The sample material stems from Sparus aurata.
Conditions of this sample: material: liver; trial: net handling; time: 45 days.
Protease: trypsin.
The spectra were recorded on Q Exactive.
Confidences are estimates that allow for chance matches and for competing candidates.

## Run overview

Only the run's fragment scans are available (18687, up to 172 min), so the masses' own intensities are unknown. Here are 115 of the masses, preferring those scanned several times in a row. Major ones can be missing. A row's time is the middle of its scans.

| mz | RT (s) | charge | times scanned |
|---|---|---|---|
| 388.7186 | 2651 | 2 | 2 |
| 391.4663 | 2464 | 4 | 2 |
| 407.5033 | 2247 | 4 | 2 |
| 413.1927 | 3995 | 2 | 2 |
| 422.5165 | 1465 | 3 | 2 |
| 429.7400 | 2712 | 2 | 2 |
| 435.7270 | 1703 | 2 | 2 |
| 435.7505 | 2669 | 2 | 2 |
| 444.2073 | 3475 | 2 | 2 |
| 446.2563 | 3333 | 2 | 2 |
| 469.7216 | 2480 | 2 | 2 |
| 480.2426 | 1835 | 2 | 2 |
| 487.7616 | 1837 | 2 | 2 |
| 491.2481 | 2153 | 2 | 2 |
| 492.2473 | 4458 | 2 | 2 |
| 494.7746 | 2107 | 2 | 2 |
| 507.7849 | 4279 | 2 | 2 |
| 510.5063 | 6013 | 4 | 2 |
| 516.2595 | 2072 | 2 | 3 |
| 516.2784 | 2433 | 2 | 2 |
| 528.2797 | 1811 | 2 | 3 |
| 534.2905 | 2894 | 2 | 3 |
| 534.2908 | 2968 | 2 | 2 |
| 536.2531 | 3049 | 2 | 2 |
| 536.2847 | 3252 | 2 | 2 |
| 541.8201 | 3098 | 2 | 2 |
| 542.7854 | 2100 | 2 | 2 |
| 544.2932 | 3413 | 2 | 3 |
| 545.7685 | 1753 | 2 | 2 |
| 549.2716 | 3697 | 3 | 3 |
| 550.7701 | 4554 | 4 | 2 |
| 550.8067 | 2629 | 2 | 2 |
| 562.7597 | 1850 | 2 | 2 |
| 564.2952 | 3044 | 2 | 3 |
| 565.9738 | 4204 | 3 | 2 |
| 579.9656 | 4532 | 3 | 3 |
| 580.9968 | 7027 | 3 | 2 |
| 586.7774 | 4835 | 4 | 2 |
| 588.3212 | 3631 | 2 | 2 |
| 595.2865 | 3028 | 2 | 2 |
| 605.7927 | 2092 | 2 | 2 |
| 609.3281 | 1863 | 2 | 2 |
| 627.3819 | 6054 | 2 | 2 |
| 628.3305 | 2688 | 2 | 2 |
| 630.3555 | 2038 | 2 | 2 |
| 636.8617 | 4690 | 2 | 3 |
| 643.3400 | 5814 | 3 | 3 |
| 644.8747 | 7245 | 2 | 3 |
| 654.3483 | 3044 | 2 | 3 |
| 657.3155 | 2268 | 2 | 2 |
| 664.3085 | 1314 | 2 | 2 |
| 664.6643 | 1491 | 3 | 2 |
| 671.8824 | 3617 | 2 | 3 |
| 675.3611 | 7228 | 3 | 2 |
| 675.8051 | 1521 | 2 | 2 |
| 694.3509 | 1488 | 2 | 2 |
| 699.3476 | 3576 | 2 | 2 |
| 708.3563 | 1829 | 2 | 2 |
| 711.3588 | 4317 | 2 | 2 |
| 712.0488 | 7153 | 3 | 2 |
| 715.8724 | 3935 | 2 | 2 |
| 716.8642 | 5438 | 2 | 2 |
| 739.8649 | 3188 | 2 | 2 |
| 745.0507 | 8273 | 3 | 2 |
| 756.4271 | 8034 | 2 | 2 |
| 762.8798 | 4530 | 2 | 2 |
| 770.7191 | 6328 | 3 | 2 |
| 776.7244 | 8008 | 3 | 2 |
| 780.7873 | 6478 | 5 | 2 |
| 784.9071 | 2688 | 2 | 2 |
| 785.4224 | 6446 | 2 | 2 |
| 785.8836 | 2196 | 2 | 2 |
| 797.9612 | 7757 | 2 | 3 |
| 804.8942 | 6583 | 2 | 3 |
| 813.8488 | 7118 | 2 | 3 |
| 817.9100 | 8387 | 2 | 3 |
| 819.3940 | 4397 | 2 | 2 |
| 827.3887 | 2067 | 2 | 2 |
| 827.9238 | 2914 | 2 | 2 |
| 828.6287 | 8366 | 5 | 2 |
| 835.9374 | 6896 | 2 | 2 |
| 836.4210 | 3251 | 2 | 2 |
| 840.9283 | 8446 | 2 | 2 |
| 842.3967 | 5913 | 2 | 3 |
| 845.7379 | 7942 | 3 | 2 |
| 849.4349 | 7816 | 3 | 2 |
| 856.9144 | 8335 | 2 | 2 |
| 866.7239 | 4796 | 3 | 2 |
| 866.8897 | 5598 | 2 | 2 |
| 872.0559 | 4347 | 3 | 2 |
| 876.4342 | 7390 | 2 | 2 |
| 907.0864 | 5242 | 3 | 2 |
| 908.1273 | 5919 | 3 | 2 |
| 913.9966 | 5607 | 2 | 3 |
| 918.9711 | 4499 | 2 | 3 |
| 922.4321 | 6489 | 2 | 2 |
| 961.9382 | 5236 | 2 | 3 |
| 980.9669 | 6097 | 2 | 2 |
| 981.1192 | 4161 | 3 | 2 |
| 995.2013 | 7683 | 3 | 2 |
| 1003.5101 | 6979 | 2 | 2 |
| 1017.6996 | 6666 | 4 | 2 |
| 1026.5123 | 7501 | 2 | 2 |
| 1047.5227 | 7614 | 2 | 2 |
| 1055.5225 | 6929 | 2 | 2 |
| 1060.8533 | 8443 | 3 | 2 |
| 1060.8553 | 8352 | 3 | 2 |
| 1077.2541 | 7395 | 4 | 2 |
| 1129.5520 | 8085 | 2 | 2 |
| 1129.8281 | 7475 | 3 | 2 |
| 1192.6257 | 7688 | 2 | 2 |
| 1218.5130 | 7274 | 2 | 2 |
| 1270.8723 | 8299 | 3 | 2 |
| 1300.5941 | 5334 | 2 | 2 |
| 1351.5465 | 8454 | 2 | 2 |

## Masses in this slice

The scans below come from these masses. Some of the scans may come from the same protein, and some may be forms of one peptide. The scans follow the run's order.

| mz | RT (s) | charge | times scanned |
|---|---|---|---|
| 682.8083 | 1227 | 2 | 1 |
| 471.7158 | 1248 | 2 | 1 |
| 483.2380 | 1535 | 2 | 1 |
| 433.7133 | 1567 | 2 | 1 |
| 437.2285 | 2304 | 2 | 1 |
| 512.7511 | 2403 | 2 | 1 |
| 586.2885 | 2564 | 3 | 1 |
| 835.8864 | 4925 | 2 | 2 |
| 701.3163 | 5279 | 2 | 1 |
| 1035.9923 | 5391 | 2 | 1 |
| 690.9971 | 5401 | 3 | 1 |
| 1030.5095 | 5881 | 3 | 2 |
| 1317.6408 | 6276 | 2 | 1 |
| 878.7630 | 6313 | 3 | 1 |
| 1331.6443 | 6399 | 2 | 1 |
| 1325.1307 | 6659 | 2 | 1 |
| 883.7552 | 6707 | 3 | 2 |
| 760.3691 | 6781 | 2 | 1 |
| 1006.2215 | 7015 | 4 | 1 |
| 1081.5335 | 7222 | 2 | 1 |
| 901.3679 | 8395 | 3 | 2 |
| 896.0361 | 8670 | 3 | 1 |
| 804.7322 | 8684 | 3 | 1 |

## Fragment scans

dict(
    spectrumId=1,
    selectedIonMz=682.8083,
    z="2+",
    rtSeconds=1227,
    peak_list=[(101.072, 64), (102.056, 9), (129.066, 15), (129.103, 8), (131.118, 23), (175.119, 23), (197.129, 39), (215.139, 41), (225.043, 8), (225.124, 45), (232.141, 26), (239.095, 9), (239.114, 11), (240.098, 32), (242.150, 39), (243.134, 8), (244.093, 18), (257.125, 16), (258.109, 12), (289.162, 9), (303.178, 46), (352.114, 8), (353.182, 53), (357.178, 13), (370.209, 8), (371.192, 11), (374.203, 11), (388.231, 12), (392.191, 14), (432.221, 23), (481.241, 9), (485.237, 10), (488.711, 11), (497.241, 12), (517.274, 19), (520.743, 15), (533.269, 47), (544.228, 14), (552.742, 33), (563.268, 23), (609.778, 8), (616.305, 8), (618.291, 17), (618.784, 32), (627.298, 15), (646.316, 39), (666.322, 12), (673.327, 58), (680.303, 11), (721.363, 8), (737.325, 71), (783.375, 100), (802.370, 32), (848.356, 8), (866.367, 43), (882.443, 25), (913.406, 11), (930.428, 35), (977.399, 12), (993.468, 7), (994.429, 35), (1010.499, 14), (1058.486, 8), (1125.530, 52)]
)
Proposed sequence: ELQQEGM[Oxidation]TEAGR
Reliability: near certain
Competing matches: none in contention
Protein: Hexose-6-phosphate dehydrogenase/glucose 1-dehydrogenase (H6PD, A0A671WC99)
Peak annotations: Q immonium at 101.072 | a1+ at 102.056 | y1+ at 175.119 | a2+ at 215.139 | b2-H2O+ at 225.124 | y2+ at 232.141 | int(EAG-H2O) at 240.098 | b2+ at 243.134 | int(EAG) at 258.109 | y3+ at 303.178 | b3-H2O+ at 353.182 | int(LQQ) at 370.209 | b3+ at 371.192 | y4+ at 432.221 | b4-H2O+ at 481.241 | y9-H2O++ at 488.711 | y5+ at 533.269 | y10-H2O++ at 552.742 | y11-NH3++ at 609.778 | y6-CH4SO+ at 616.305 | y11++ at 618.291 | y7-CH4SO+ at 673.327 | y6+ at 680.303 | y7+ at 737.325 | y8-CH4SO+ at 802.370 | y8-H2O+ at 848.356 | y8+ at 866.367 | y9-CH4SO+ at 930.428 | y9-NH3+ at 977.399 | y9+ at 994.429 | y10-CH4SO+ at 1058.486

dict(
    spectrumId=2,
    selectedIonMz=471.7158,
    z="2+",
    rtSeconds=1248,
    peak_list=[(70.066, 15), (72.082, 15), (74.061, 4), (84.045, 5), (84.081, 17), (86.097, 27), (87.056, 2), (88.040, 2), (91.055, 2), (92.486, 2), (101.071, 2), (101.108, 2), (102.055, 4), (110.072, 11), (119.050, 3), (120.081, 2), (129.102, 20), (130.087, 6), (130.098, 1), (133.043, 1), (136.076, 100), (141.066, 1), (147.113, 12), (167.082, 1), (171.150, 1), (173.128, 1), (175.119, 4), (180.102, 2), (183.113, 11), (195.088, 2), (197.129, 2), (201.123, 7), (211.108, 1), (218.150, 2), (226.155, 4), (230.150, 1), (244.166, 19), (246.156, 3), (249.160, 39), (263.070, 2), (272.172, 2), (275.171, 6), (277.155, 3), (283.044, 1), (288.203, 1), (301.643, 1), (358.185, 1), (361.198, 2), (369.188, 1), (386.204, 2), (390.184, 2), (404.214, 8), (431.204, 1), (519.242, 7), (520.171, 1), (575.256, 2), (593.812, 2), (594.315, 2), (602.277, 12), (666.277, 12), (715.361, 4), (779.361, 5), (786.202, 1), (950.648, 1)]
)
Proposed sequence: YLM[Oxidation]DEGAK
Reliability: near certain
Competing matches: none in contention
Protein: UDP-glucose 6-dehydrogenase (UGDH, A0A671TG73)
Peak annotations: E-H2O immonium at 84.045 | K-NH3 immonium at 84.081 | L/I immonium at 86.097 | D immonium at 88.040 | K immonium at 101.108 | E immonium at 102.055 | y1-H2O+ at 129.102 | y1-NH3+ at 130.087 | Y immonium at 136.076 | y1+ at 147.113 | y2-NH3+ at 201.123 | y2+ at 218.150 | a2+ at 249.160 | int(M[Oxidation]D) at 263.070 | y3+ at 275.171 | b2+ at 277.155 | y7-CH4SO++ at 358.185 | y4-H2O+ at 386.204 | y7++ at 390.184 | y4+ at 404.214 | y5+ at 519.242 | y6-CH4SO+ at 602.277 | y6+ at 666.277 | y7-CH4SO+ at 715.361 | y7+ at 779.361

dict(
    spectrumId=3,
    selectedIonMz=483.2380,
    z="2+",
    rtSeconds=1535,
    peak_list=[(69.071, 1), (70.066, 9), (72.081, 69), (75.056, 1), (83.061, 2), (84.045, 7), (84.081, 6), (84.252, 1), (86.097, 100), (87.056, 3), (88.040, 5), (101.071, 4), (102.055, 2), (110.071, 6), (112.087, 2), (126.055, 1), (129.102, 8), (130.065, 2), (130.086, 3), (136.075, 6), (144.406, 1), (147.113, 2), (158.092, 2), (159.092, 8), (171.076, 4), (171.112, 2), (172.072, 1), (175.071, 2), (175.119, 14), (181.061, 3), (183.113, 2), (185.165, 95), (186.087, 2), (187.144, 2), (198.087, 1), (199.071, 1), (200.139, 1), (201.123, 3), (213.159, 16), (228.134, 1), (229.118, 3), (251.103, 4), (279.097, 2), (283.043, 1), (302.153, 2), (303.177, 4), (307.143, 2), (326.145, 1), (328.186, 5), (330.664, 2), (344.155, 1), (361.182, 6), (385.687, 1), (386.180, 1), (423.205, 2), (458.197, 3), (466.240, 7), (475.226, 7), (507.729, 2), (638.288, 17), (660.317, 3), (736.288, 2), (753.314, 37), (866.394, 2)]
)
Proposed sequence: VIDYNGER
Reliability: near certain
Competing matches: none in contention
Protein: Protein disulfide-isomerase (P4HB, A0A671TLY7)
Peak annotations: V immonium at 72.081 | E-H2O immonium at 84.045 | L/I immonium at 86.097 | N immonium at 87.056 | D immonium at 88.040 | E immonium at 102.055 | R-NH3 immonium at 112.087 | Y immonium at 136.075 | y1-NH3+ at 158.092 | int(NG) at 172.072 | y1+ at 175.119 | a2+ at 185.165 | int(ID-CO) at 201.123 | b2+ at 213.159 | int(ID) at 229.118 | int(DY-CO) at 251.103 | int(DY) at 279.097 | b3+ at 328.186 | y3-NH3+ at 344.155 | y3+ at 361.182 | y4-NH3+ at 458.197 | y4+ at 475.226 | y5+ at 638.288 | y6-NH3+ at 736.288 | y6+ at 753.314 | y7+ at 866.394

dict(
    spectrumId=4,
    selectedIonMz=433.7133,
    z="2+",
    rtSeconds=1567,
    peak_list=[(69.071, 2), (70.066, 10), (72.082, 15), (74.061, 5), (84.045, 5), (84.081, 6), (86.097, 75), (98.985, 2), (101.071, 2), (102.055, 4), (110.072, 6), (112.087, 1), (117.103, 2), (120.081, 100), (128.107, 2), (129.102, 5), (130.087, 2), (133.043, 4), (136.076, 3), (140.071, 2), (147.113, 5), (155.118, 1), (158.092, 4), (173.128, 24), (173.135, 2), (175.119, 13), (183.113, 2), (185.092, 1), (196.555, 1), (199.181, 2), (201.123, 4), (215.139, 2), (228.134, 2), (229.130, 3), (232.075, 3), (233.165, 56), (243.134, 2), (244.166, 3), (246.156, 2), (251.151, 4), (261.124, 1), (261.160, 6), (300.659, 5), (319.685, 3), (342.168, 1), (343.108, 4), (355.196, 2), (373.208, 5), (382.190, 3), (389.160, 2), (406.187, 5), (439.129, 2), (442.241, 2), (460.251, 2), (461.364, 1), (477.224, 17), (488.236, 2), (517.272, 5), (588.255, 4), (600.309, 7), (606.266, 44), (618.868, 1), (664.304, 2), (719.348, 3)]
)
Proposed sequence: FIEAC[Carbamidomethyl]AR
Reliability: near certain
Competing matches: none in contention
Protein: UDP-glucose 6-dehydrogenase (UGDH, A0A671TG73)
Peak annotations: E-H2O immonium at 84.045 | L/I immonium at 86.097 | E immonium at 102.055 | R-NH3 immonium at 112.087 | F immonium at 120.081 | C(cam) immonium at 133.043 | y1-NH3+ at 158.092 | y1+ at 175.119 | int(IE-CO) at 215.139 | y2-NH3+ at 229.130 | int(AC[Carbamidomethyl]) at 232.075 | a2+ at 233.165 | int(IE) at 243.134 | y2+ at 246.156 | b2+ at 261.160 | y3-NH3+ at 389.160 | y3+ at 406.187 | y4+ at 477.224 | y5-H2O+ at 588.255 | y5+ at 606.266 | y6+ at 719.348

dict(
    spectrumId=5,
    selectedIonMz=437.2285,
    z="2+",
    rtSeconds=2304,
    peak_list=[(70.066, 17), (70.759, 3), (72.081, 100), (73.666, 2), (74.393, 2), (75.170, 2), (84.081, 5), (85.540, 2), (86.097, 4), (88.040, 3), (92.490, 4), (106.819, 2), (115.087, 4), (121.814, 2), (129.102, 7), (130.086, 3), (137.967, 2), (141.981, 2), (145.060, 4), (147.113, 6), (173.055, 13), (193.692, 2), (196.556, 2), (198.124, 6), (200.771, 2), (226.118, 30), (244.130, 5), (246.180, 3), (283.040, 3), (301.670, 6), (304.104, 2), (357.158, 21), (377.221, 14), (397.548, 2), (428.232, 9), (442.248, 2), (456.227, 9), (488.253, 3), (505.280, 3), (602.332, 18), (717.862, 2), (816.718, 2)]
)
Proposed sequence: DGVPQMVK
Reliability: near certain
Competing matches: none in contention
Protein: Alcohol dehydrogenase 1 (LOC115566466, A0A671WN04)
Peak annotations: P immonium at 70.066 | V immonium at 72.081 | K-NH3 immonium at 84.081 | a1+ at 88.040 | y1-H2O+ at 129.102 | y1-NH3+ at 130.086 | a2+ at 145.060 | y1+ at 147.113 | b2+ at 173.055 | int(PQ-CO) at 198.124 | int(PQ) at 226.118 | a3+ at 244.130 | y2+ at 246.180 | y5++ at 301.670 | int(PQM) at 357.158 | y3+ at 377.221 | int(VPQM) at 456.227 | y4-NH3+ at 488.253 | y4+ at 505.280 | y5+ at 602.332

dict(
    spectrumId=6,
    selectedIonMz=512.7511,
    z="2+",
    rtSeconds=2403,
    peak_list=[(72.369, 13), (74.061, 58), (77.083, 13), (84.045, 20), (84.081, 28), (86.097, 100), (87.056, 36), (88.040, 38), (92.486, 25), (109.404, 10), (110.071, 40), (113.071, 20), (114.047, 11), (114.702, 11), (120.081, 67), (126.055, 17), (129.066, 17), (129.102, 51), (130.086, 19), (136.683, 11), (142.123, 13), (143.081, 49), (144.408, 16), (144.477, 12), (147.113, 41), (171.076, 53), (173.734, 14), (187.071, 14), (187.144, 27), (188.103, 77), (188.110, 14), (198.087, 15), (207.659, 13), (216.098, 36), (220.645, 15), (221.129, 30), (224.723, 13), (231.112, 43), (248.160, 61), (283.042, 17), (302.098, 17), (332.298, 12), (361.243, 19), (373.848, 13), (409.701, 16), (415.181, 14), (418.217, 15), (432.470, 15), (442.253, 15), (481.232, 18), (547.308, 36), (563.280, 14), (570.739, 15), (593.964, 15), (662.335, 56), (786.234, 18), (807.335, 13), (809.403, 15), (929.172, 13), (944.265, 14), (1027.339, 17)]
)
Proposed sequence: NTFDGELTK
Reliability: near certain
Competing matches: none in contention
Protein: Protein disulfide-isomerase (P4HB, A0A671TLY7)
Peak annotations: T immonium at 74.061 | E-H2O immonium at 84.045 | K-NH3 immonium at 84.081 | L/I immonium at 86.097 | a1+ at 87.056 | D immonium at 88.040 | F immonium at 120.081 | y1-H2O+ at 129.102 | y1-NH3+ at 130.086 | y1+ at 147.113 | a2+ at 188.103 | b2-H2O+ at 198.087 | b2+ at 216.098 | y2+ at 248.160 | int(DGE) at 302.098 | y3+ at 361.243 | int(DGEL) at 415.181 | y5+ at 547.308 | y6+ at 662.335 | y7+ at 809.403

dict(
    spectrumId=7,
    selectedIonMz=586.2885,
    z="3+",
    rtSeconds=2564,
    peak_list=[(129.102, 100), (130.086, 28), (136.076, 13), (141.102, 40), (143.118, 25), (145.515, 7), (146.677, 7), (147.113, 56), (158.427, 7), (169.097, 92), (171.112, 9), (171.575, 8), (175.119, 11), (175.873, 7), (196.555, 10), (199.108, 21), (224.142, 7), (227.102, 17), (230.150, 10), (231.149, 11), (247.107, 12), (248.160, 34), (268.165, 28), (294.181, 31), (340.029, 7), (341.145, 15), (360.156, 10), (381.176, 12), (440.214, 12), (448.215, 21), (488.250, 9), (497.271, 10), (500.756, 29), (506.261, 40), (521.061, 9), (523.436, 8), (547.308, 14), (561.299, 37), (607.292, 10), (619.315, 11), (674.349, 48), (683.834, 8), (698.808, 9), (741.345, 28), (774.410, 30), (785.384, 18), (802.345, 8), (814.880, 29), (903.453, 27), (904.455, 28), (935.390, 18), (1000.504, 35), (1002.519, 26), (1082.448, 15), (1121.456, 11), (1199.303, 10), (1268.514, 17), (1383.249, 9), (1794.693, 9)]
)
Compared with scan 6, the neutral mass is about 732.36 Da heavier. Recurring here: that scan's y1+, y2+ and y5+.
Proposed sequence: KFDEGRNTFDGELTK
Reliability: near certain
Competing matches: none in contention
Protein: Protein disulfide-isomerase (P4HB, A0A671TLY7)
Peak annotations: y1-H2O+ at 129.102 | y1-NH3+ at 130.086 | y1+ at 147.113 | y2-H2O+ at 230.150 | y2+ at 248.160 | y5+ at 547.308 | y11++ at 619.315 | y12++ at 683.834 | b12++ at 698.808 | y13++ at 741.345 | y14++ at 814.880

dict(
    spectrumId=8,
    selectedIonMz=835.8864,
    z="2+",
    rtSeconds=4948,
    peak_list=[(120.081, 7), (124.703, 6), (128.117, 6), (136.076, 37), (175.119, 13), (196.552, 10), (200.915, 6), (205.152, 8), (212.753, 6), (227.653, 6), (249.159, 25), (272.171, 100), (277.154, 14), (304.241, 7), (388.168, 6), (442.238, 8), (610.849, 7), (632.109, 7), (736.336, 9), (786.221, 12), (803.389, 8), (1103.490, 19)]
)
Proposed sequence: YLSGFGNELSSEDPR
Reliability: very likely
Competing matches: none in contention
Protein: Homogentisate 1,2-dioxygenase (HGD, A0A671WMF0)
Peak annotations: F immonium at 120.081 | Y immonium at 136.076 | y1+ at 175.119 | a2+ at 249.159 | y2+ at 272.171 | b2+ at 277.154 | y7+ at 803.389 | y10+ at 1103.490

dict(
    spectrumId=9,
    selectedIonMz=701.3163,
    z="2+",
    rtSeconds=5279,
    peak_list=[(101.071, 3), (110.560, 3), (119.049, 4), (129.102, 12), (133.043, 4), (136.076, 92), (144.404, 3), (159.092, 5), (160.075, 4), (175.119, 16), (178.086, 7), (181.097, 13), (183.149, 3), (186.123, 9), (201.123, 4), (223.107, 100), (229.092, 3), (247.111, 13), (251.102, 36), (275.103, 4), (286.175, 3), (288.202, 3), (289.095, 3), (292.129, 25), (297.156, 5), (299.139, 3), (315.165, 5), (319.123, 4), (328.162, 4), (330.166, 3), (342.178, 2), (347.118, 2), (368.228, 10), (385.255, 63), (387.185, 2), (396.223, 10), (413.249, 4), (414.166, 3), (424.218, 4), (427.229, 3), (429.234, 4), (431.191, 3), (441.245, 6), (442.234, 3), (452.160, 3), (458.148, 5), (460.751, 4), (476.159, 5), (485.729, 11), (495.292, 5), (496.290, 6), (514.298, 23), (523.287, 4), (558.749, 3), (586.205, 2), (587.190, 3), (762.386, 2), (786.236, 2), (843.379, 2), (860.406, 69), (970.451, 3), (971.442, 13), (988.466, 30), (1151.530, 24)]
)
Proposed sequence: SYYQC[Carbamidomethyl]WEPLR
Reliability: near certain
Competing matches: none in contention
Protein: Homogentisate 1,2-dioxygenase (HGD, A0A671WMF0)
Peak annotations: Q immonium at 101.071 | C(cam) immonium at 133.043 | Y immonium at 136.076 | W immonium at 159.092 | y1+ at 175.119 | a2+ at 223.107 | b2+ at 251.102 | y2+ at 288.202 | int(QC[Carbamidomethyl]) at 289.095 | int(YQ) at 292.129 | int(C[Carbamidomethyl]W-CO) at 319.123 | y5-NH3++ at 342.178 | int(C[Carbamidomethyl]W) at 347.118 | y3-NH3+ at 368.228 | y3+ at 385.255 | b3+ at 414.166 | int(YQC[Carbamidomethyl]) at 452.160 | int(C[Carbamidomethyl]WE-H2O) at 458.148 | int(C[Carbamidomethyl]WE) at 476.159 | y7-H2O++ at 485.729 | y4-H2O+ at 496.290 | y4+ at 514.298 | y6-NH3+ at 843.379 | y6+ at 860.406 | y7-H2O+ at 970.451 | y7-NH3+ at 971.442 | y7+ at 988.466 | y8+ at 1151.530

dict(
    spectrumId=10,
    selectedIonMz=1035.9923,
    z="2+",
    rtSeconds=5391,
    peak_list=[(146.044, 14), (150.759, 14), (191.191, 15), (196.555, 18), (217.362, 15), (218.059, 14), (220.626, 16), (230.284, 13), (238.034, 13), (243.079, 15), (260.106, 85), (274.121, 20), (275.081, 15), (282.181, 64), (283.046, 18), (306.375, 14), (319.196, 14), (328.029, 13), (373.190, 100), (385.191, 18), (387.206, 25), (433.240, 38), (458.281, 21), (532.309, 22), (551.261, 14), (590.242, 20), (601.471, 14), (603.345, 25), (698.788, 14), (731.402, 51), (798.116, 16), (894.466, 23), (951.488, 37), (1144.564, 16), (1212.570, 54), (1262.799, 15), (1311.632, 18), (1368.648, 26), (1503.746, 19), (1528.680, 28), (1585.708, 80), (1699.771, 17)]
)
Proposed sequence: VC[Carbamidomethyl]LLGC[Carbamidomethyl]GVC[Carbamidomethyl]TGYGAAVNTAK
Reliability: near certain
Competing matches: none in contention
Protein: Alcohol dehydrogenase 1 (LOC115566466, A0A671WN04)
Peak annotations: int(GC[Carbamidomethyl]) at 218.059 | b2+ at 260.106 | int(C[Carbamidomethyl]L) at 274.121 | int(GC[Carbamidomethyl]G) at 275.081 | y3+ at 319.196 | b3+ at 373.190 | int(C[Carbamidomethyl]LL) at 387.206 | y4+ at 433.240 | y5+ at 532.309 | y6+ at 603.345 | y8+ at 731.402 | y9+ at 894.466 | y10+ at 951.488 | y12+ at 1212.570 | y13+ at 1311.632 | y14+ at 1368.648 | y15+ at 1528.680 | y16+ at 1585.708

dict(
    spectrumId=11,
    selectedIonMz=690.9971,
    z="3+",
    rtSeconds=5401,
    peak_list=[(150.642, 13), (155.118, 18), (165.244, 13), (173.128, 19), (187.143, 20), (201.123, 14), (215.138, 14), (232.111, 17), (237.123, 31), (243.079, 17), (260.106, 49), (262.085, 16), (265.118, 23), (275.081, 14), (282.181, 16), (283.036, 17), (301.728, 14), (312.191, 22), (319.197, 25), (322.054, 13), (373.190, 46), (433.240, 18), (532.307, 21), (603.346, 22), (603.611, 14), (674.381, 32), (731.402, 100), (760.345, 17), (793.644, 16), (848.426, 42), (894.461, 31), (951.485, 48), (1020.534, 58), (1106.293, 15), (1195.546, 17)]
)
Same neutral mass as scan 10, at another charge and at about the same time. Recurring here: that scan's b3+, y3+, y4+, y5+, y6+, y8+, y9+ and y10+.
Proposed sequence: VC[Carbamidomethyl]LLGC[Carbamidomethyl]GVC[Carbamidomethyl]TGYGAAVNTAK
Reliability: near certain
Competing matches: none in contention
Protein: Alcohol dehydrogenase 1 (LOC115566466, A0A671WN04)
Peak annotations: y2-NH3+ at 201.123 | a2+ at 232.111 | b2+ at 260.106 | int(C[Carbamidomethyl]T) at 262.085 | int(GC[Carbamidomethyl]G) at 275.081 | y3+ at 319.197 | b3+ at 373.190 | y4+ at 433.240 | y5+ at 532.307 | y6+ at 603.346 | y7+ at 674.381 | y8+ at 731.402 | b7+ at 760.345 | y9+ at 894.461 | y10+ at 951.485 | y12-NH3+ at 1195.546

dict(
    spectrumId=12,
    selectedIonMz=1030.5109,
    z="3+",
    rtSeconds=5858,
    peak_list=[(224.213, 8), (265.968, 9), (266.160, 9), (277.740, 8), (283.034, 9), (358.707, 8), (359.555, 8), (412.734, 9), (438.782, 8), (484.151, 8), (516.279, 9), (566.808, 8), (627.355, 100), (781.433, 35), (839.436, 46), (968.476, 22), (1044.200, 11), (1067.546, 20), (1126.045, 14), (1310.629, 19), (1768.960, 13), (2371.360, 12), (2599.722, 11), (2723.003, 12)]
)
Proposed sequence: HKPFTAVPSGNLTENWNEVEPDPNQLR
Reliability: very likely
Competing matches: none in contention
Protein: Homogentisate 1,2-dioxygenase (HGD, A0A671WMF0)
Peak annotations: b2+ at 266.160 | int(PFTAV) at 516.279 | y5+ at 627.355 | b7+ at 781.433 | y7+ at 839.436 | y8+ at 968.476 | y9+ at 1067.546 | b20++ at 1126.045 | y11+ at 1310.629

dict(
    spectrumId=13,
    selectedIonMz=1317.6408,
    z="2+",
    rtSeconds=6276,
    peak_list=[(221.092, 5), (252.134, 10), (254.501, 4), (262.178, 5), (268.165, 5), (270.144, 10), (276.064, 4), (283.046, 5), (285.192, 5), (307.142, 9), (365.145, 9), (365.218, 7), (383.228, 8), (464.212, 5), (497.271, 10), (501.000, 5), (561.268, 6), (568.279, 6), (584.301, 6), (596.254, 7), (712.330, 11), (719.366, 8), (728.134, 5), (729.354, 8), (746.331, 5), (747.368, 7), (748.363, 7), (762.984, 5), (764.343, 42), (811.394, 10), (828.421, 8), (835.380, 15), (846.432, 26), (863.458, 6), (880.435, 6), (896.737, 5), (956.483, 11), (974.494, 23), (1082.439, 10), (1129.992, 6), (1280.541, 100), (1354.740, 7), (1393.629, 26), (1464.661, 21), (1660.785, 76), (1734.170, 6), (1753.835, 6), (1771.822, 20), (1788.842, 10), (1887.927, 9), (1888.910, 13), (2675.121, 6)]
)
Proposed sequence: PATLNSYVQPVALPTSC[Carbamidomethyl]APAGTMC[Carbamidomethyl]K
Reliability: near certain
Competing matches: none in contention
Protein: a variant or close relative of trypsin (LOC115566653, A0A671WLF8)
Peak annotations: b3-H2O+ at 252.134 | int(PVA) at 268.165 | b3+ at 270.144 | y2+ at 307.142 | int(NSY) at 365.145 | b4-H2O+ at 365.218 | b4+ at 383.228 | int(NSYV) at 464.212 | b5+ at 497.271 | b6+ at 584.301 | y5+ at 596.254 | a7+ at 719.366 | b7-H2O+ at 729.354 | y7-H2O+ at 746.331 | b7+ at 747.368 | y7+ at 764.343 | b8-H2O+ at 828.421 | y8+ at 835.380 | b8+ at 846.432 | b9-H2O+ at 956.483 | b9+ at 974.494 | y10+ at 1082.439 | y12+ at 1280.541 | b13+ at 1354.740 | y13+ at 1393.629 | y14+ at 1464.661 | y16+ at 1660.785 | y17-NH3+ at 1771.822 | y17+ at 1788.842 | y18+ at 1887.927

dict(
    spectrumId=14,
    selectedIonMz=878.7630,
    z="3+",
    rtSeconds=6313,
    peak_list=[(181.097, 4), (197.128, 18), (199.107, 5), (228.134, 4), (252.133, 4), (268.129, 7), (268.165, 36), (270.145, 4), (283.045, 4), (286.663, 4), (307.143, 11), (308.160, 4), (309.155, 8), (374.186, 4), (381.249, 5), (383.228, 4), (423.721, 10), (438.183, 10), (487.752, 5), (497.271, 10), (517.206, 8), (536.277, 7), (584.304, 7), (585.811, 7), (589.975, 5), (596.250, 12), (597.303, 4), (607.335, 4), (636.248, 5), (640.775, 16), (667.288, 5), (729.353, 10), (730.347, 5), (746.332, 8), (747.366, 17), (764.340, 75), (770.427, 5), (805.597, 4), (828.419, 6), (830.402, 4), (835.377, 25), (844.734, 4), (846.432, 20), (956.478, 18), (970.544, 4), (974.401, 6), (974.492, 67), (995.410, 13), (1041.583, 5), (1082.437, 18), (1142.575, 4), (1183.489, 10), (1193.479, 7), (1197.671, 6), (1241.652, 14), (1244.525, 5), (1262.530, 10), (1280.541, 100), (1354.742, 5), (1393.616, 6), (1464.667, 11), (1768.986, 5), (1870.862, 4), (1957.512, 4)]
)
Same neutral mass as scan 13, in a different charge state. The peaks in common include that scan's y2+, y5+, y7+, y8+, y10+, y12+, y13+ and y14+.
Proposed sequence: PATLNSYVQPVALPTSC[Carbamidomethyl]APAGTMC[Carbamidomethyl]K
Reliability: near certain
Competing matches: none in contention
Protein: a variant or close relative of trypsin (LOC115566653, A0A671WLF8)
Peak annotations: int(PT-H2O) at 181.097 | int(PV) at 197.128 | int(PT) at 199.107 | int(LN) at 228.134 | b3-H2O+ at 252.133 | int(PVA) at 268.165 | b3+ at 270.145 | y2+ at 307.143 | int(PVAL) at 381.249 | b4+ at 383.228 | y3+ at 438.183 | b5+ at 497.271 | int(PTSC[Carbamidomethyl]A) at 517.206 | b6+ at 584.304 | y5+ at 596.250 | y12++ at 640.775 | y6+ at 667.288 | b7-H2O+ at 729.353 | y7-H2O+ at 746.332 | b7+ at 747.366 | y7+ at 764.340 | b8-H2O+ at 828.419 | y8+ at 835.377 | b8+ at 846.432 | b9-H2O+ at 956.478 | b9+ at 974.492 | y9+ at 995.410 | y10+ at 1082.437 | y11+ at 1183.489 | b12+ at 1241.652 | y12-H2O+ at 1262.530 | y12+ at 1280.541 | b13+ at 1354.742 | y13+ at 1393.616 | y14+ at 1464.667

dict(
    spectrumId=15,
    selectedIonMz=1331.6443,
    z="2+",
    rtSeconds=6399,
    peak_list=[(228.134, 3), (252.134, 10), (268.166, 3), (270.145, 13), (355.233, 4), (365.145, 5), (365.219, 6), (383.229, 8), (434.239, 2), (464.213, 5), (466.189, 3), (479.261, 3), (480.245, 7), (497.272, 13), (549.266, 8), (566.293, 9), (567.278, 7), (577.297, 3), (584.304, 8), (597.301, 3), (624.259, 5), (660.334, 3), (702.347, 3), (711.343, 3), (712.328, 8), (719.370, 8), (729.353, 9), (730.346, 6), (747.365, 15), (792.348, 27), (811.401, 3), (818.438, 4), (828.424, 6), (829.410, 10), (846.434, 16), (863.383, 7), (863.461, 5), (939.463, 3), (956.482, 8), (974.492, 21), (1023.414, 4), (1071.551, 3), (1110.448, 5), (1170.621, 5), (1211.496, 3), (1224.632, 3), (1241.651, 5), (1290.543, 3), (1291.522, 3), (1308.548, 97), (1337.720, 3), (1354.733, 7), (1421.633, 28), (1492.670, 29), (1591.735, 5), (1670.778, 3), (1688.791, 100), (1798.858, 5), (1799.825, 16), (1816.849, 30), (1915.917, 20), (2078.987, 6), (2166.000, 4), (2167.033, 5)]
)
Proposed sequence: PATLNSYVQPVALPTSC[Carbamidomethyl]APAGTMC[Carbamidomethyl]R
Reliability: near certain
Competing matches: none in contention
Protein: trypsin (LOC115566653, A0A671WLF8)
Peak annotations: int(LN) at 228.134 | b3-H2O+ at 252.134 | int(PVA) at 268.166 | b3+ at 270.145 | a4+ at 355.233 | int(NSY) at 365.145 | b4-H2O+ at 365.219 | b4+ at 383.229 | int(NSYV) at 464.213 | y3+ at 466.189 | b5-H2O+ at 479.261 | b5-NH3+ at 480.245 | b5+ at 497.272 | b6-H2O+ at 566.293 | b6-NH3+ at 567.278 | b6+ at 584.304 | y5+ at 624.259 | a7+ at 719.370 | b7-H2O+ at 729.353 | b7-NH3+ at 730.346 | b7+ at 747.365 | y7+ at 792.348 | a8+ at 818.438 | b8-H2O+ at 828.424 | b8-NH3+ at 829.410 | b8+ at 846.434 | y8+ at 863.383 | b9-H2O+ at 956.482 | b9+ at 974.492 | y9+ at 1023.414 | b10+ at 1071.551 | y10+ at 1110.448 | b11+ at 1170.621 | y11+ at 1211.496 | b12-NH3+ at 1224.632 | b12+ at 1241.651 | y12-H2O+ at 1290.543 | y12-NH3+ at 1291.522 | y12+ at 1308.548 | b13-NH3+ at 1337.720 | b13+ at 1354.733 | y13+ at 1421.633 | y14+ at 1492.670 | y15+ at 1591.735 | y16-H2O+ at 1670.778 | y16+ at 1688.791 | y17-NH3+ at 1799.825 | y17+ at 1816.849 | y18+ at 1915.917 | y19+ at 2078.987 | y20+ at 2166.000

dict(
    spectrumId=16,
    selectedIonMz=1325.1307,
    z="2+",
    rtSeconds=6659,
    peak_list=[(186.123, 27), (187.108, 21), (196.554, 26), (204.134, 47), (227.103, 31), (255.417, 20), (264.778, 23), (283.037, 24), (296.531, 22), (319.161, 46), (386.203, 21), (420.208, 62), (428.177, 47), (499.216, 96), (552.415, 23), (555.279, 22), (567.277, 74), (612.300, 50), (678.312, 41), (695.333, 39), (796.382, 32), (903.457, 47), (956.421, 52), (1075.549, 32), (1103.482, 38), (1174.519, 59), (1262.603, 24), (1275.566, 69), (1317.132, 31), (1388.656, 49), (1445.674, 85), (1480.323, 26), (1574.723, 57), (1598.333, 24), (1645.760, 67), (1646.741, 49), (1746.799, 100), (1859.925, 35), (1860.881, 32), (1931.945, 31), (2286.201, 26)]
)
Proposed sequence: YKPESNAITAEGITAFC[Carbamidomethyl]TQFTDGK
Reliability: near certain
Competing matches: none in contention
Protein: Protein disulfide-isomerase (P4HB, A0A671TLY7)
Peak annotations: y2-H2O+ at 186.123 | y2-NH3+ at 187.108 | y2+ at 204.134 | int(PE) at 227.103 | y3+ at 319.161 | int(SNAI) at 386.203 | y4+ at 420.208 | int(PESN) at 428.177 | int(PESNA) at 499.216 | y5+ at 567.277 | int(PESNAI) at 612.300 | y6-NH3+ at 678.312 | y6+ at 695.333 | y7+ at 796.382 | b8+ at 903.457 | y8+ at 956.421 | b10+ at 1075.549 | y9+ at 1103.482 | y10+ at 1174.519 | y11+ at 1275.566 | y12+ at 1388.656 | y13+ at 1445.674 | y14+ at 1574.723 | y15+ at 1645.760 | y16+ at 1746.799

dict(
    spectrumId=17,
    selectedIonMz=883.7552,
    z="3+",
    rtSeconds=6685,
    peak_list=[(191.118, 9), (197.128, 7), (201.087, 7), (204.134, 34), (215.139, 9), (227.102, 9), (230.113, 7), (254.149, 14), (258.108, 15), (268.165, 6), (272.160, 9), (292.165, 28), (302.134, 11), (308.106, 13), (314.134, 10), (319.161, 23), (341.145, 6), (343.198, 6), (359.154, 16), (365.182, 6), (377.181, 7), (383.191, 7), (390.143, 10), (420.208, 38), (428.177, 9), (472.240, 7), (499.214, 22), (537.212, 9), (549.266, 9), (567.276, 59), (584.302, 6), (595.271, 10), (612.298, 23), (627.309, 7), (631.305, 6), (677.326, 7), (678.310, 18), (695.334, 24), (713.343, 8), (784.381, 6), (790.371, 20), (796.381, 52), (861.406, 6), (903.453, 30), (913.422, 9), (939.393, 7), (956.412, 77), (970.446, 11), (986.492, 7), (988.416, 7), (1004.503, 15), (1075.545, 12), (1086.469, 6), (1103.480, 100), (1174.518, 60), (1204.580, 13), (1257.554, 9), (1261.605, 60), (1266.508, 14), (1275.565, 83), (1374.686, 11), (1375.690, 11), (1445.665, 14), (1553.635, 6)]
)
Same neutral mass as scan 16, at another charge and at about the same time. Shared peaks include that scan's y5+, y6+, y7+, y8+, y9+, y10+, y11+ and y13+.
Proposed sequence: YKPESNAITAEGITAFC[Carbamidomethyl]TQFTDGK
Reliability: near certain
Competing matches: none in contention
Protein: Protein disulfide-isomerase (P4HB, A0A671TLY7)
Peak annotations: int(IT-H2O) at 197.128 | int(AE) at 201.087 | y2+ at 204.134 | int(IT) at 215.139 | int(PE) at 227.102 | int(TQ) at 230.113 | int(GIT-H2O) at 254.149 | int(AEG) at 258.108 | int(GIT) at 272.160 | b2+ at 292.165 | y3-NH3+ at 302.134 | int(FC[Carbamidomethyl]) at 308.106 | int(PES) at 314.134 | y3+ at 319.161 | int(GITA) at 343.198 | int(TAEG) at 359.154 | int(TQF) at 377.181 | int(C[Carbamidomethyl]TQ) at 390.143 | y4+ at 420.208 | int(PESN) at 428.177 | int(PESNA) at 499.214 | int(FC[Carbamidomethyl]TQ) at 537.212 | y5-H2O+ at 549.266 | y5+ at 567.276 | int(PESNAI) at 612.298 | b12++ at 631.305 | y6-H2O+ at 677.326 | y6-NH3+ at 678.310 | y6+ at 695.334 | b7+ at 790.371 | y7+ at 796.381 | b8+ at 903.453 | y8-NH3+ at 939.393 | y8+ at 956.412 | b9-H2O+ at 986.492 | b9+ at 1004.503 | b10+ at 1075.545 | y9+ at 1103.480 | y10+ at 1174.518 | b11+ at 1204.580 | y11-H2O+ at 1257.554 | b12+ at 1261.605 | y11+ at 1275.565 | b13+ at 1374.686 | b13+ M+1 at 1375.690 | y13+ at 1445.665

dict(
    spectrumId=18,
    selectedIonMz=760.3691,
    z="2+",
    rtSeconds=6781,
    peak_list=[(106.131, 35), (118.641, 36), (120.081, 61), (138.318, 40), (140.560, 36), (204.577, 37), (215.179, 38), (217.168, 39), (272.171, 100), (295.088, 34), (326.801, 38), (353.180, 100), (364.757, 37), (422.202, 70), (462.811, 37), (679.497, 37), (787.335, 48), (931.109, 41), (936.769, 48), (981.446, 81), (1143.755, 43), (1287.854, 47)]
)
Proposed sequence: [Gln->pyro-Glu]-QLQSVEDYQDLAK
Reliability: toss-up
Competing matches: none in contention
Protein: Hexose-6-phosphate dehydrogenase/glucose 1-dehydrogenase (H6PD, A0A671WC99), if the peptide is right
Peak annotations: b3+ at 353.180 | b4-H2O+ at 422.202 | y8+ at 981.446

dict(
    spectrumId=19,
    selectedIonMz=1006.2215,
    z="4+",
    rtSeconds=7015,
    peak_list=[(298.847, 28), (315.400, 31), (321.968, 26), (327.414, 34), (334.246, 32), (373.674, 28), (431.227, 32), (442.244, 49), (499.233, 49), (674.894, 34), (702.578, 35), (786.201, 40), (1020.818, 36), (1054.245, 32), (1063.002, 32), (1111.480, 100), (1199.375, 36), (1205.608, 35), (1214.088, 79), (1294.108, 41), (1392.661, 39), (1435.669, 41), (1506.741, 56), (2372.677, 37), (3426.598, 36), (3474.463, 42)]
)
Proposed sequence: C[Carbamidomethyl]PGALPEGQNSPQVC[Carbamidomethyl]PYGLYAEQLSGSAFTC[Carbamidomethyl]PRPANK
Reliability: toss-up
Competing matches: none in contention
Protein: Homogentisate 1,2-dioxygenase (HGD, A0A671WMF0), if the peptide is right
Peak annotations: int(PYGL) at 431.227 | b5+ at 499.233 | b11+ at 1111.480 | y22++ at 1214.088 | y23++ at 1294.108 | y13+ at 1392.661 | b14+ at 1435.669 | y31+ at 3426.598

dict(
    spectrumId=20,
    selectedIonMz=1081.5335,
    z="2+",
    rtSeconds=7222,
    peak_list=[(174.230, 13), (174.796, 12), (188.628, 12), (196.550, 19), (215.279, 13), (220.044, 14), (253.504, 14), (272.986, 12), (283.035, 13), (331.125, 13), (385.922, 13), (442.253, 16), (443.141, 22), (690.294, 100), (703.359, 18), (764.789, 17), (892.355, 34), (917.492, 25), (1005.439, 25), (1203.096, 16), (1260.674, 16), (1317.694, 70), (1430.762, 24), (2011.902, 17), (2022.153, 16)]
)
Proposed sequence: WNTDNTLGTEITIEDQLAK
Reliability: very likely
Competing matches: none in contention
Protein: Non-selective voltage-gated ion channel VDAC1 (VDAC1, A0A671XVB5)
Peak annotations: int(NTD) at 331.125 | y6+ at 703.359 | y8+ at 917.492 | y11+ at 1260.674 | y12+ at 1317.694 | y13+ at 1430.762

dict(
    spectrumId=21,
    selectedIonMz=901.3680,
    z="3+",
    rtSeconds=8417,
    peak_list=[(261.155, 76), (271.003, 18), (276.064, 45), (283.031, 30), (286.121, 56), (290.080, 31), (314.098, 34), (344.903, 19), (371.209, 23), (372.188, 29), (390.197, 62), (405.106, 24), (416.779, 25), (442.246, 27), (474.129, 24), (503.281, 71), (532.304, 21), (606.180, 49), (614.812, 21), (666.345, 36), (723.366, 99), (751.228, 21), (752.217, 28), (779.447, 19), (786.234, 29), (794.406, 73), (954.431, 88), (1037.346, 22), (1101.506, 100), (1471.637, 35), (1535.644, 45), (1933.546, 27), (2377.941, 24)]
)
Proposed sequence: DC[Carbamidomethyl]ENSYPGMITDAM[Oxidation]FC[Carbamidomethyl]AGYLEGGK
Reliability: very likely
Competing matches: none in contention
Protein: trypsin (LOC115566653, A0A671WLF8)
Peak annotations: y3+ at 261.155 | b2+ at 276.064 | int(PGM) at 286.121 | int(C[Carbamidomethyl]E) at 290.080 | y4-H2O+ at 372.188 | y4+ at 390.197 | b3+ at 405.106 | y5+ at 503.281 | b5+ at 606.180 | y6+ at 666.345 | y7+ at 723.366 | b6-H2O+ at 751.228 | b6-NH3+ at 752.217 | y8+ at 794.406 | y9+ at 954.431 | y10+ at 1101.506 | y14+ at 1535.644 | b21-CH4SO+ at 2377.941

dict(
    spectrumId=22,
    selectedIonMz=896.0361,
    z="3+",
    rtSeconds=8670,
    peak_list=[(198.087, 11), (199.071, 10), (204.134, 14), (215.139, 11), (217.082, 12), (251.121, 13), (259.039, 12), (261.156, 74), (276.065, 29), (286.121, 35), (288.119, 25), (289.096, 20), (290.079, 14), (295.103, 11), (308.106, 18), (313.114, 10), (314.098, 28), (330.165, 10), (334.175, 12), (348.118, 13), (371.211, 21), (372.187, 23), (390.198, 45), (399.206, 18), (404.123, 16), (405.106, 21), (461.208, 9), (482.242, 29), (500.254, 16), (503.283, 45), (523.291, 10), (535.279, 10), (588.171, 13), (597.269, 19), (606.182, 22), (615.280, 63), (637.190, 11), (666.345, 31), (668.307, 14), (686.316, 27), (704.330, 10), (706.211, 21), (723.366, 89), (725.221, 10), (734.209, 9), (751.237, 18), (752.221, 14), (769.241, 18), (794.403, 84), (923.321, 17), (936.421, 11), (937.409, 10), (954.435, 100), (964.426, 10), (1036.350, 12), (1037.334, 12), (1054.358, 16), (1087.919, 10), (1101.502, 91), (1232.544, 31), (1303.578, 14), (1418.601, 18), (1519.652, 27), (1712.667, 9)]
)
Against scan 21, the neutral mass is about 16.00 Da lighter. The peaks in common include that scan's y3+, y4+, y5+, y6+, y7+, y8+, y9+ and y10+. Moved by the same mass: that scan's y14+ to 1519.652.
Proposed sequence: DC[Carbamidomethyl]ENSYPGMITDAMFC[Carbamidomethyl]AGYLEGGK
Reliability: near certain
Competing matches: none in contention
Protein: trypsin (LOC115566653, A0A671WLF8)
Peak annotations: int(TD-H2O) at 199.071 | y2+ at 204.134 | int(IT) at 215.139 | int(TD) at 217.082 | y3+ at 261.156 | b2+ at 276.065 | int(PGM) at 286.121 | int(TDA) at 288.119 | int(C[Carbamidomethyl]AG) at 289.096 | int(C[Carbamidomethyl]E) at 290.079 | int(FC[Carbamidomethyl]) at 308.106 | int(ITD) at 330.165 | int(GYL) at 334.175 | y4-H2O+ at 372.187 | y4+ at 390.198 | int(PGMI) at 399.206 | int(C[Carbamidomethyl]EN) at 404.123 | b3+ at 405.106 | int(MITD) at 461.208 | int(PGMIT) at 500.254 | y5+ at 503.283 | b5-H2O+ at 588.171 | b5+ at 606.182 | int(PGMITD) at 615.280 | y6+ at 666.345 | y7+ at 723.366 | b6-H2O+ at 751.237 | b6-NH3+ at 752.221 | b6+ at 769.241 | y8+ at 794.403 | b8+ at 923.321 | y9-H2O+ at 936.421 | y9-NH3+ at 937.409 | y9+ at 954.435 | b9-H2O+ at 1036.350 | b9-NH3+ at 1037.334 | b9+ at 1054.358 | y10+ at 1101.502 | y11+ at 1232.544 | y12+ at 1303.578 | y13+ at 1418.601 | y14+ at 1519.652

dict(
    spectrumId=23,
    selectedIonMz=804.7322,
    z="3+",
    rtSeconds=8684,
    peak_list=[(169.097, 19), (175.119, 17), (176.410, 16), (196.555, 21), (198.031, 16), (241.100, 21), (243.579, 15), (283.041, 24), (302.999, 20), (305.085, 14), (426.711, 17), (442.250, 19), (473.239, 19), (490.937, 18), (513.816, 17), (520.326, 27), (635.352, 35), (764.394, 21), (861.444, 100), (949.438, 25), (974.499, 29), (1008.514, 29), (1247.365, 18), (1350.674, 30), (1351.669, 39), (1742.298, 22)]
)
Proposed sequence: PFIDFQSNLPASSFPEDFVVR
Reliability: very likely
Competing matches: none in contention
Protein: D-dopachrome decarboxylase (ddt, A0A671V1Z6)
Peak annotations: int(PA) at 169.097 | y1+ at 175.119 | b4+ at 473.239 | y4+ at 520.326 | y5+ at 635.352 | y6+ at 764.394 | y7+ at 861.444 | b8+ at 949.438 | y8+ at 1008.514 | y12+ at 1350.674 | y12+ M+1 at 1351.669

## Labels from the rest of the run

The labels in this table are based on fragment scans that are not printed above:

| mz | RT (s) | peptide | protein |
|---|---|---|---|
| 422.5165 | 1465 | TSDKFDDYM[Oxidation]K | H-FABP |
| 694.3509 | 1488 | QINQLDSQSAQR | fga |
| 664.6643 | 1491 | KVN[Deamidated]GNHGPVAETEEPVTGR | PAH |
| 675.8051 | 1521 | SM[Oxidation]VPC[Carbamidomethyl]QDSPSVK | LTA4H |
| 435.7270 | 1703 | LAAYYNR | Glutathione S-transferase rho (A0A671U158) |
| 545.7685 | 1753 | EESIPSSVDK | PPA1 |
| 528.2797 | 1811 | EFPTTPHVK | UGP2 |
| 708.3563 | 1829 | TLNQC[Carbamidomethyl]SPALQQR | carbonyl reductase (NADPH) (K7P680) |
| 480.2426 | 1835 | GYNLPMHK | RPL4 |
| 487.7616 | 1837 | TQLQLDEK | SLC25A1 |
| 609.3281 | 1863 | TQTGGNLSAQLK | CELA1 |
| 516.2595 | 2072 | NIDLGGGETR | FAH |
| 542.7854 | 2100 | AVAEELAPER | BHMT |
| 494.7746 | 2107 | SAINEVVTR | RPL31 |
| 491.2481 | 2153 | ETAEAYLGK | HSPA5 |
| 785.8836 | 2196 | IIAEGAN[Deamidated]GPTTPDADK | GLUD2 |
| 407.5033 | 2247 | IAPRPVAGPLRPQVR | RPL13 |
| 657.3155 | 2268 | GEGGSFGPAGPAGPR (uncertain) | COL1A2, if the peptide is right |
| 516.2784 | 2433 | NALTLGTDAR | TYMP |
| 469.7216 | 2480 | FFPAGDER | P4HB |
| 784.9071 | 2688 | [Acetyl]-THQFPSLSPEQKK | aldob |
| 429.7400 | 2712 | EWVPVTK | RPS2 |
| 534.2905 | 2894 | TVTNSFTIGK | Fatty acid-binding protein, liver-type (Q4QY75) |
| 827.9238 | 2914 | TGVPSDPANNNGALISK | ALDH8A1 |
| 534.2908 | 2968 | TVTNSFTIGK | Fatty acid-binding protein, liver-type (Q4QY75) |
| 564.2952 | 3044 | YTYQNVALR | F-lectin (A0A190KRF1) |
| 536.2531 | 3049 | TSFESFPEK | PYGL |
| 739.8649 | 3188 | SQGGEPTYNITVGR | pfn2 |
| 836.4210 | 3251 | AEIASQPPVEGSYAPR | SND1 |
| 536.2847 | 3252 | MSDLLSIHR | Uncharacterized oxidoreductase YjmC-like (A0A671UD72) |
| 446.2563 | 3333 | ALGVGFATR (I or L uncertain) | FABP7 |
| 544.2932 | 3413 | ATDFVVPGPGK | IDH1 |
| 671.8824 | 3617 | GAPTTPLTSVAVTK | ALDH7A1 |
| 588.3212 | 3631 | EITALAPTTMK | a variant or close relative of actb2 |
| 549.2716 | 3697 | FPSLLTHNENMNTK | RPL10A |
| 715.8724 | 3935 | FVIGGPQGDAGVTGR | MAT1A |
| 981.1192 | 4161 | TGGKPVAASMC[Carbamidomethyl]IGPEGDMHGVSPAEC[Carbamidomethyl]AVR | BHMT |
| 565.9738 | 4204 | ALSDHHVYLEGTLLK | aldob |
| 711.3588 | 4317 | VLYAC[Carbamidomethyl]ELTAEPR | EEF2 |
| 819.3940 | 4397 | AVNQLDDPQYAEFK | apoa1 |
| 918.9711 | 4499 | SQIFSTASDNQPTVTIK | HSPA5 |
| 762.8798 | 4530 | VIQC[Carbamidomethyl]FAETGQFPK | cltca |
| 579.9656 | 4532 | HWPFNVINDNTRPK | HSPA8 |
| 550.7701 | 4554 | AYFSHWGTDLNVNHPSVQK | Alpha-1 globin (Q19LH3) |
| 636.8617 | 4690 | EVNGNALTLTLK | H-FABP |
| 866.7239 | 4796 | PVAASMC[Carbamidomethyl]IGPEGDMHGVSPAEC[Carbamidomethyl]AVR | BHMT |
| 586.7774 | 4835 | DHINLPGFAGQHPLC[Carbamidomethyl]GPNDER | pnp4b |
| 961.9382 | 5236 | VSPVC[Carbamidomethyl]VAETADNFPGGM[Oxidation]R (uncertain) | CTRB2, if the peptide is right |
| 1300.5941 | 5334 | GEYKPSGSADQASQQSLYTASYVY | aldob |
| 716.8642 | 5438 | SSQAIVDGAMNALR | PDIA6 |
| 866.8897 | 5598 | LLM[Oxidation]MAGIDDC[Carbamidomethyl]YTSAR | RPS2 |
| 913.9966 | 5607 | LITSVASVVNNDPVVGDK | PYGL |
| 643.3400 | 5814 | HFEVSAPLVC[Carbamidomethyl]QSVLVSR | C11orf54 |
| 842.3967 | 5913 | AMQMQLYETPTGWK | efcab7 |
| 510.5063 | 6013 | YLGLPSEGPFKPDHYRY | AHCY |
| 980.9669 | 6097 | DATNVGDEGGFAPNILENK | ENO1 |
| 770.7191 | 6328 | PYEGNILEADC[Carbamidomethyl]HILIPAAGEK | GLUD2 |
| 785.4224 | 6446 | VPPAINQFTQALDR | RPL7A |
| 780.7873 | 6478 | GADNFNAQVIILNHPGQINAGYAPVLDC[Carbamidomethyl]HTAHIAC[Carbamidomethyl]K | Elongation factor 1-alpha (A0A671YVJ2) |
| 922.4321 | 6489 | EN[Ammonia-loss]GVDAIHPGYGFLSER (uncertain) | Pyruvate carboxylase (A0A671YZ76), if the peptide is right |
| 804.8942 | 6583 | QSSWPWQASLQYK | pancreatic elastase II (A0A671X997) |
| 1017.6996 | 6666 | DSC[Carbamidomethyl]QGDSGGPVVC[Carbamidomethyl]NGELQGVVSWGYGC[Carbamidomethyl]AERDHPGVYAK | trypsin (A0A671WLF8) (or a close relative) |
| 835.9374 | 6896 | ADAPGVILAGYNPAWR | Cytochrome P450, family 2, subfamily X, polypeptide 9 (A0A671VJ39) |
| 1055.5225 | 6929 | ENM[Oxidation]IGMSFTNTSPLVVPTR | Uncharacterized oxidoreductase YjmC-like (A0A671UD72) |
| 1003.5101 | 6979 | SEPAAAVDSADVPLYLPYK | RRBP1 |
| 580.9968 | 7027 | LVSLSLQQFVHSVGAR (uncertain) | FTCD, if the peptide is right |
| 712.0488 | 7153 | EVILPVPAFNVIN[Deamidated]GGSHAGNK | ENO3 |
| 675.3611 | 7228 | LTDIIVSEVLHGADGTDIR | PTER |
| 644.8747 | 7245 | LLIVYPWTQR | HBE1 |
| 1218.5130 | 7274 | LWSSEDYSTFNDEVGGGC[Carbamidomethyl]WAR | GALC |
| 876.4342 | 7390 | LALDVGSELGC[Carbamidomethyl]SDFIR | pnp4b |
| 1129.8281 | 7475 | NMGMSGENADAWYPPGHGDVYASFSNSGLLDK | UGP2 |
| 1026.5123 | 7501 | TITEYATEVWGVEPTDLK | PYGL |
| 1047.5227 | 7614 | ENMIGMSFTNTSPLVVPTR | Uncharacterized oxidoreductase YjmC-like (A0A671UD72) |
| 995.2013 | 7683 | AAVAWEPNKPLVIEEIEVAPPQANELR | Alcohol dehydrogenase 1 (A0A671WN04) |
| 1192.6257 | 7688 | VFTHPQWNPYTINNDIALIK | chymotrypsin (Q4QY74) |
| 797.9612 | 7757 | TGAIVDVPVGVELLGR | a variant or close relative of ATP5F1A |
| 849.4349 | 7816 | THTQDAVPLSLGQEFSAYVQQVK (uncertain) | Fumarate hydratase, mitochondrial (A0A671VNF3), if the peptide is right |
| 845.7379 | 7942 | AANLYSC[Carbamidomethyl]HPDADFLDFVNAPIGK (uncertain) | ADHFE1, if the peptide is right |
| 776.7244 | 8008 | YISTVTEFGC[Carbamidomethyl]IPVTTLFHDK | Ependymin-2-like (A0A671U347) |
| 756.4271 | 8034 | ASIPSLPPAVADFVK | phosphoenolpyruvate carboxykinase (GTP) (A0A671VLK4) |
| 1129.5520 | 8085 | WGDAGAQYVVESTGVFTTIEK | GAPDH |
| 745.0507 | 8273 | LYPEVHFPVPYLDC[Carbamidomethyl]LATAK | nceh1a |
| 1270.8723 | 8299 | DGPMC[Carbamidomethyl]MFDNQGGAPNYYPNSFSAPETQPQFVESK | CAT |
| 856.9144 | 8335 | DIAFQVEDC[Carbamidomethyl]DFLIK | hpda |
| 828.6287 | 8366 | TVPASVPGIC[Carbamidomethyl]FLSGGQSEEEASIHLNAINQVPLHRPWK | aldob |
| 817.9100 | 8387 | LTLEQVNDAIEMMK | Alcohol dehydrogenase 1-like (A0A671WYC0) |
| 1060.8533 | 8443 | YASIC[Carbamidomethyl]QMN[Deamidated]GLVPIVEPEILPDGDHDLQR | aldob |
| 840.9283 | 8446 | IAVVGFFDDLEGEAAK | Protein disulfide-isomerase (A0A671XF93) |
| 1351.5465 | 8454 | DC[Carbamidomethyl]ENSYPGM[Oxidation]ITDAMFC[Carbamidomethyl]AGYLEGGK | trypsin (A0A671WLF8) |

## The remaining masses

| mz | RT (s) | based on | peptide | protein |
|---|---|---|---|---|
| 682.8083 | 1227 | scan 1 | ELQQEGM[Oxidation]TEAGR | H6PD |
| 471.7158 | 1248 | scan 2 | YLM[Oxidation]DEGAK | UGDH |
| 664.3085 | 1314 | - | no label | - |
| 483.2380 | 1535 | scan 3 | VIDYNGER | P4HB |
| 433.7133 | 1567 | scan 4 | FIEAC[Carbamidomethyl]AR | UGDH |
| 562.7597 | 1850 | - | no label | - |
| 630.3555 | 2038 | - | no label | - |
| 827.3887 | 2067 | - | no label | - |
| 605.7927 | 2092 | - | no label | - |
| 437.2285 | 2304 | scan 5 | DGVPQMVK | Alcohol dehydrogenase 1 (A0A671WN04) |
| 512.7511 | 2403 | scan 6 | NTFDGELTK | P4HB |
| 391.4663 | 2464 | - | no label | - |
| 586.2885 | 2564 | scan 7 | KFDEGRNTFDGELTK | P4HB |
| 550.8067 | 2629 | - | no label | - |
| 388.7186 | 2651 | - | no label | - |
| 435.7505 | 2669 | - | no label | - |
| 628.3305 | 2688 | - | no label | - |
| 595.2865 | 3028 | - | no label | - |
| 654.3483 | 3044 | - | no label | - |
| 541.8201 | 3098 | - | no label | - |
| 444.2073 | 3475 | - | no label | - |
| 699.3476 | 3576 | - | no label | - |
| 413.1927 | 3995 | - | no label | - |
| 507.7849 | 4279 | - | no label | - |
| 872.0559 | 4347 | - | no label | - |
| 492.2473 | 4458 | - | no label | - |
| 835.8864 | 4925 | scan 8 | YLSGFGNELSSEDPR | HGD |
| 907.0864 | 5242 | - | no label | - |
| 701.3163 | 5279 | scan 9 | SYYQC[Carbamidomethyl]WEPLR | HGD |
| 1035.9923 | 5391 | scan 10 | VC[Carbamidomethyl]LLGC[Carbamidomethyl]GVC[Carbamidomethyl]TGYGAAVNTAK | Alcohol dehydrogenase 1 (A0A671WN04) |
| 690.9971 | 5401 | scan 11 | VC[Carbamidomethyl]LLGC[Carbamidomethyl]GVC[Carbamidomethyl]TGYGAAVNTAK | Alcohol dehydrogenase 1 (A0A671WN04) |
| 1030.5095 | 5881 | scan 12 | HKPFTAVPSGNLTENWNEVEPDPNQLR | HGD |
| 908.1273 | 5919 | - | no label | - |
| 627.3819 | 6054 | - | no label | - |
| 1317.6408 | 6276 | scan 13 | PATLNSYVQPVALPTSC[Carbamidomethyl]APAGTMC[Carbamidomethyl]K | a variant or close relative of trypsin (A0A671WLF8) |
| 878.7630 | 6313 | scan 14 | PATLNSYVQPVALPTSC[Carbamidomethyl]APAGTMC[Carbamidomethyl]K | a variant or close relative of trypsin (A0A671WLF8) |
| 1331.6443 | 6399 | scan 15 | PATLNSYVQPVALPTSC[Carbamidomethyl]APAGTMC[Carbamidomethyl]R | trypsin (A0A671WLF8) |
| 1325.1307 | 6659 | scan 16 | YKPESNAITAEGITAFC[Carbamidomethyl]TQFTDGK | P4HB |
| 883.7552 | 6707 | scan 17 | YKPESNAITAEGITAFC[Carbamidomethyl]TQFTDGK | P4HB |
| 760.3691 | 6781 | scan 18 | [Gln->pyro-Glu]-QLQSVEDYQDLAK (uncertain) | H6PD, if the peptide is right |
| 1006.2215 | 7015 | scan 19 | C[Carbamidomethyl]PGALPEGQNSPQVC[Carbamidomethyl]PYGLYAEQLSGSAFTC[Carbamidomethyl]PRPANK (uncertain) | HGD, if the peptide is right |
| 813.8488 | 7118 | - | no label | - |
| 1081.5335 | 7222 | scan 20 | WNTDNTLGTEITIEDQLAK | VDAC1 |
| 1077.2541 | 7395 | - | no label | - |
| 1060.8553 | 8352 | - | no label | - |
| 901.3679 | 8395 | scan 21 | DC[Carbamidomethyl]ENSYPGMITDAM[Oxidation]FC[Carbamidomethyl]AGYLEGGK | trypsin (A0A671WLF8) |
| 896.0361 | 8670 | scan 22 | DC[Carbamidomethyl]ENSYPGMITDAMFC[Carbamidomethyl]AGYLEGGK | trypsin (A0A671WLF8) |
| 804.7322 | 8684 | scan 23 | PFIDFQSNLPASSFPEDFVVR | ddt |

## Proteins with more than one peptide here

- Scans 2 and 4: 2 peptides of UDP-glucose 6-dehydrogenase (UGDH, A0A671TG73). These scans cover residues 108-114 and 356-363 of its 496 residues.
- Scans 3, 6, 7, 16 and 17: 4 peptides of Protein disulfide-isomerase (P4HB, A0A671TLY7). These scans cover residues 206-220, 325-348 and 452-459 of its 513 residues.
- Scans 5, 10 and 11: 2 peptides of Alcohol dehydrogenase 1 (LOC115566466, A0A671WN04). These scans cover residues 171-190 and 327-334 of its 398 residues.
- Scans 8, 9 and 12: 3 peptides of Homogentisate 1,2-dioxygenase (HGD, A0A671WMF0). These scans cover residues 6-20, 70-96 and 432-441 of its 453 residues. Scan 19 may belong here too.
- Scans 13, 14, 15, 21 and 22: 3 peptides of trypsin (LOC115566653, A0A671WLF8) or of its close relatives.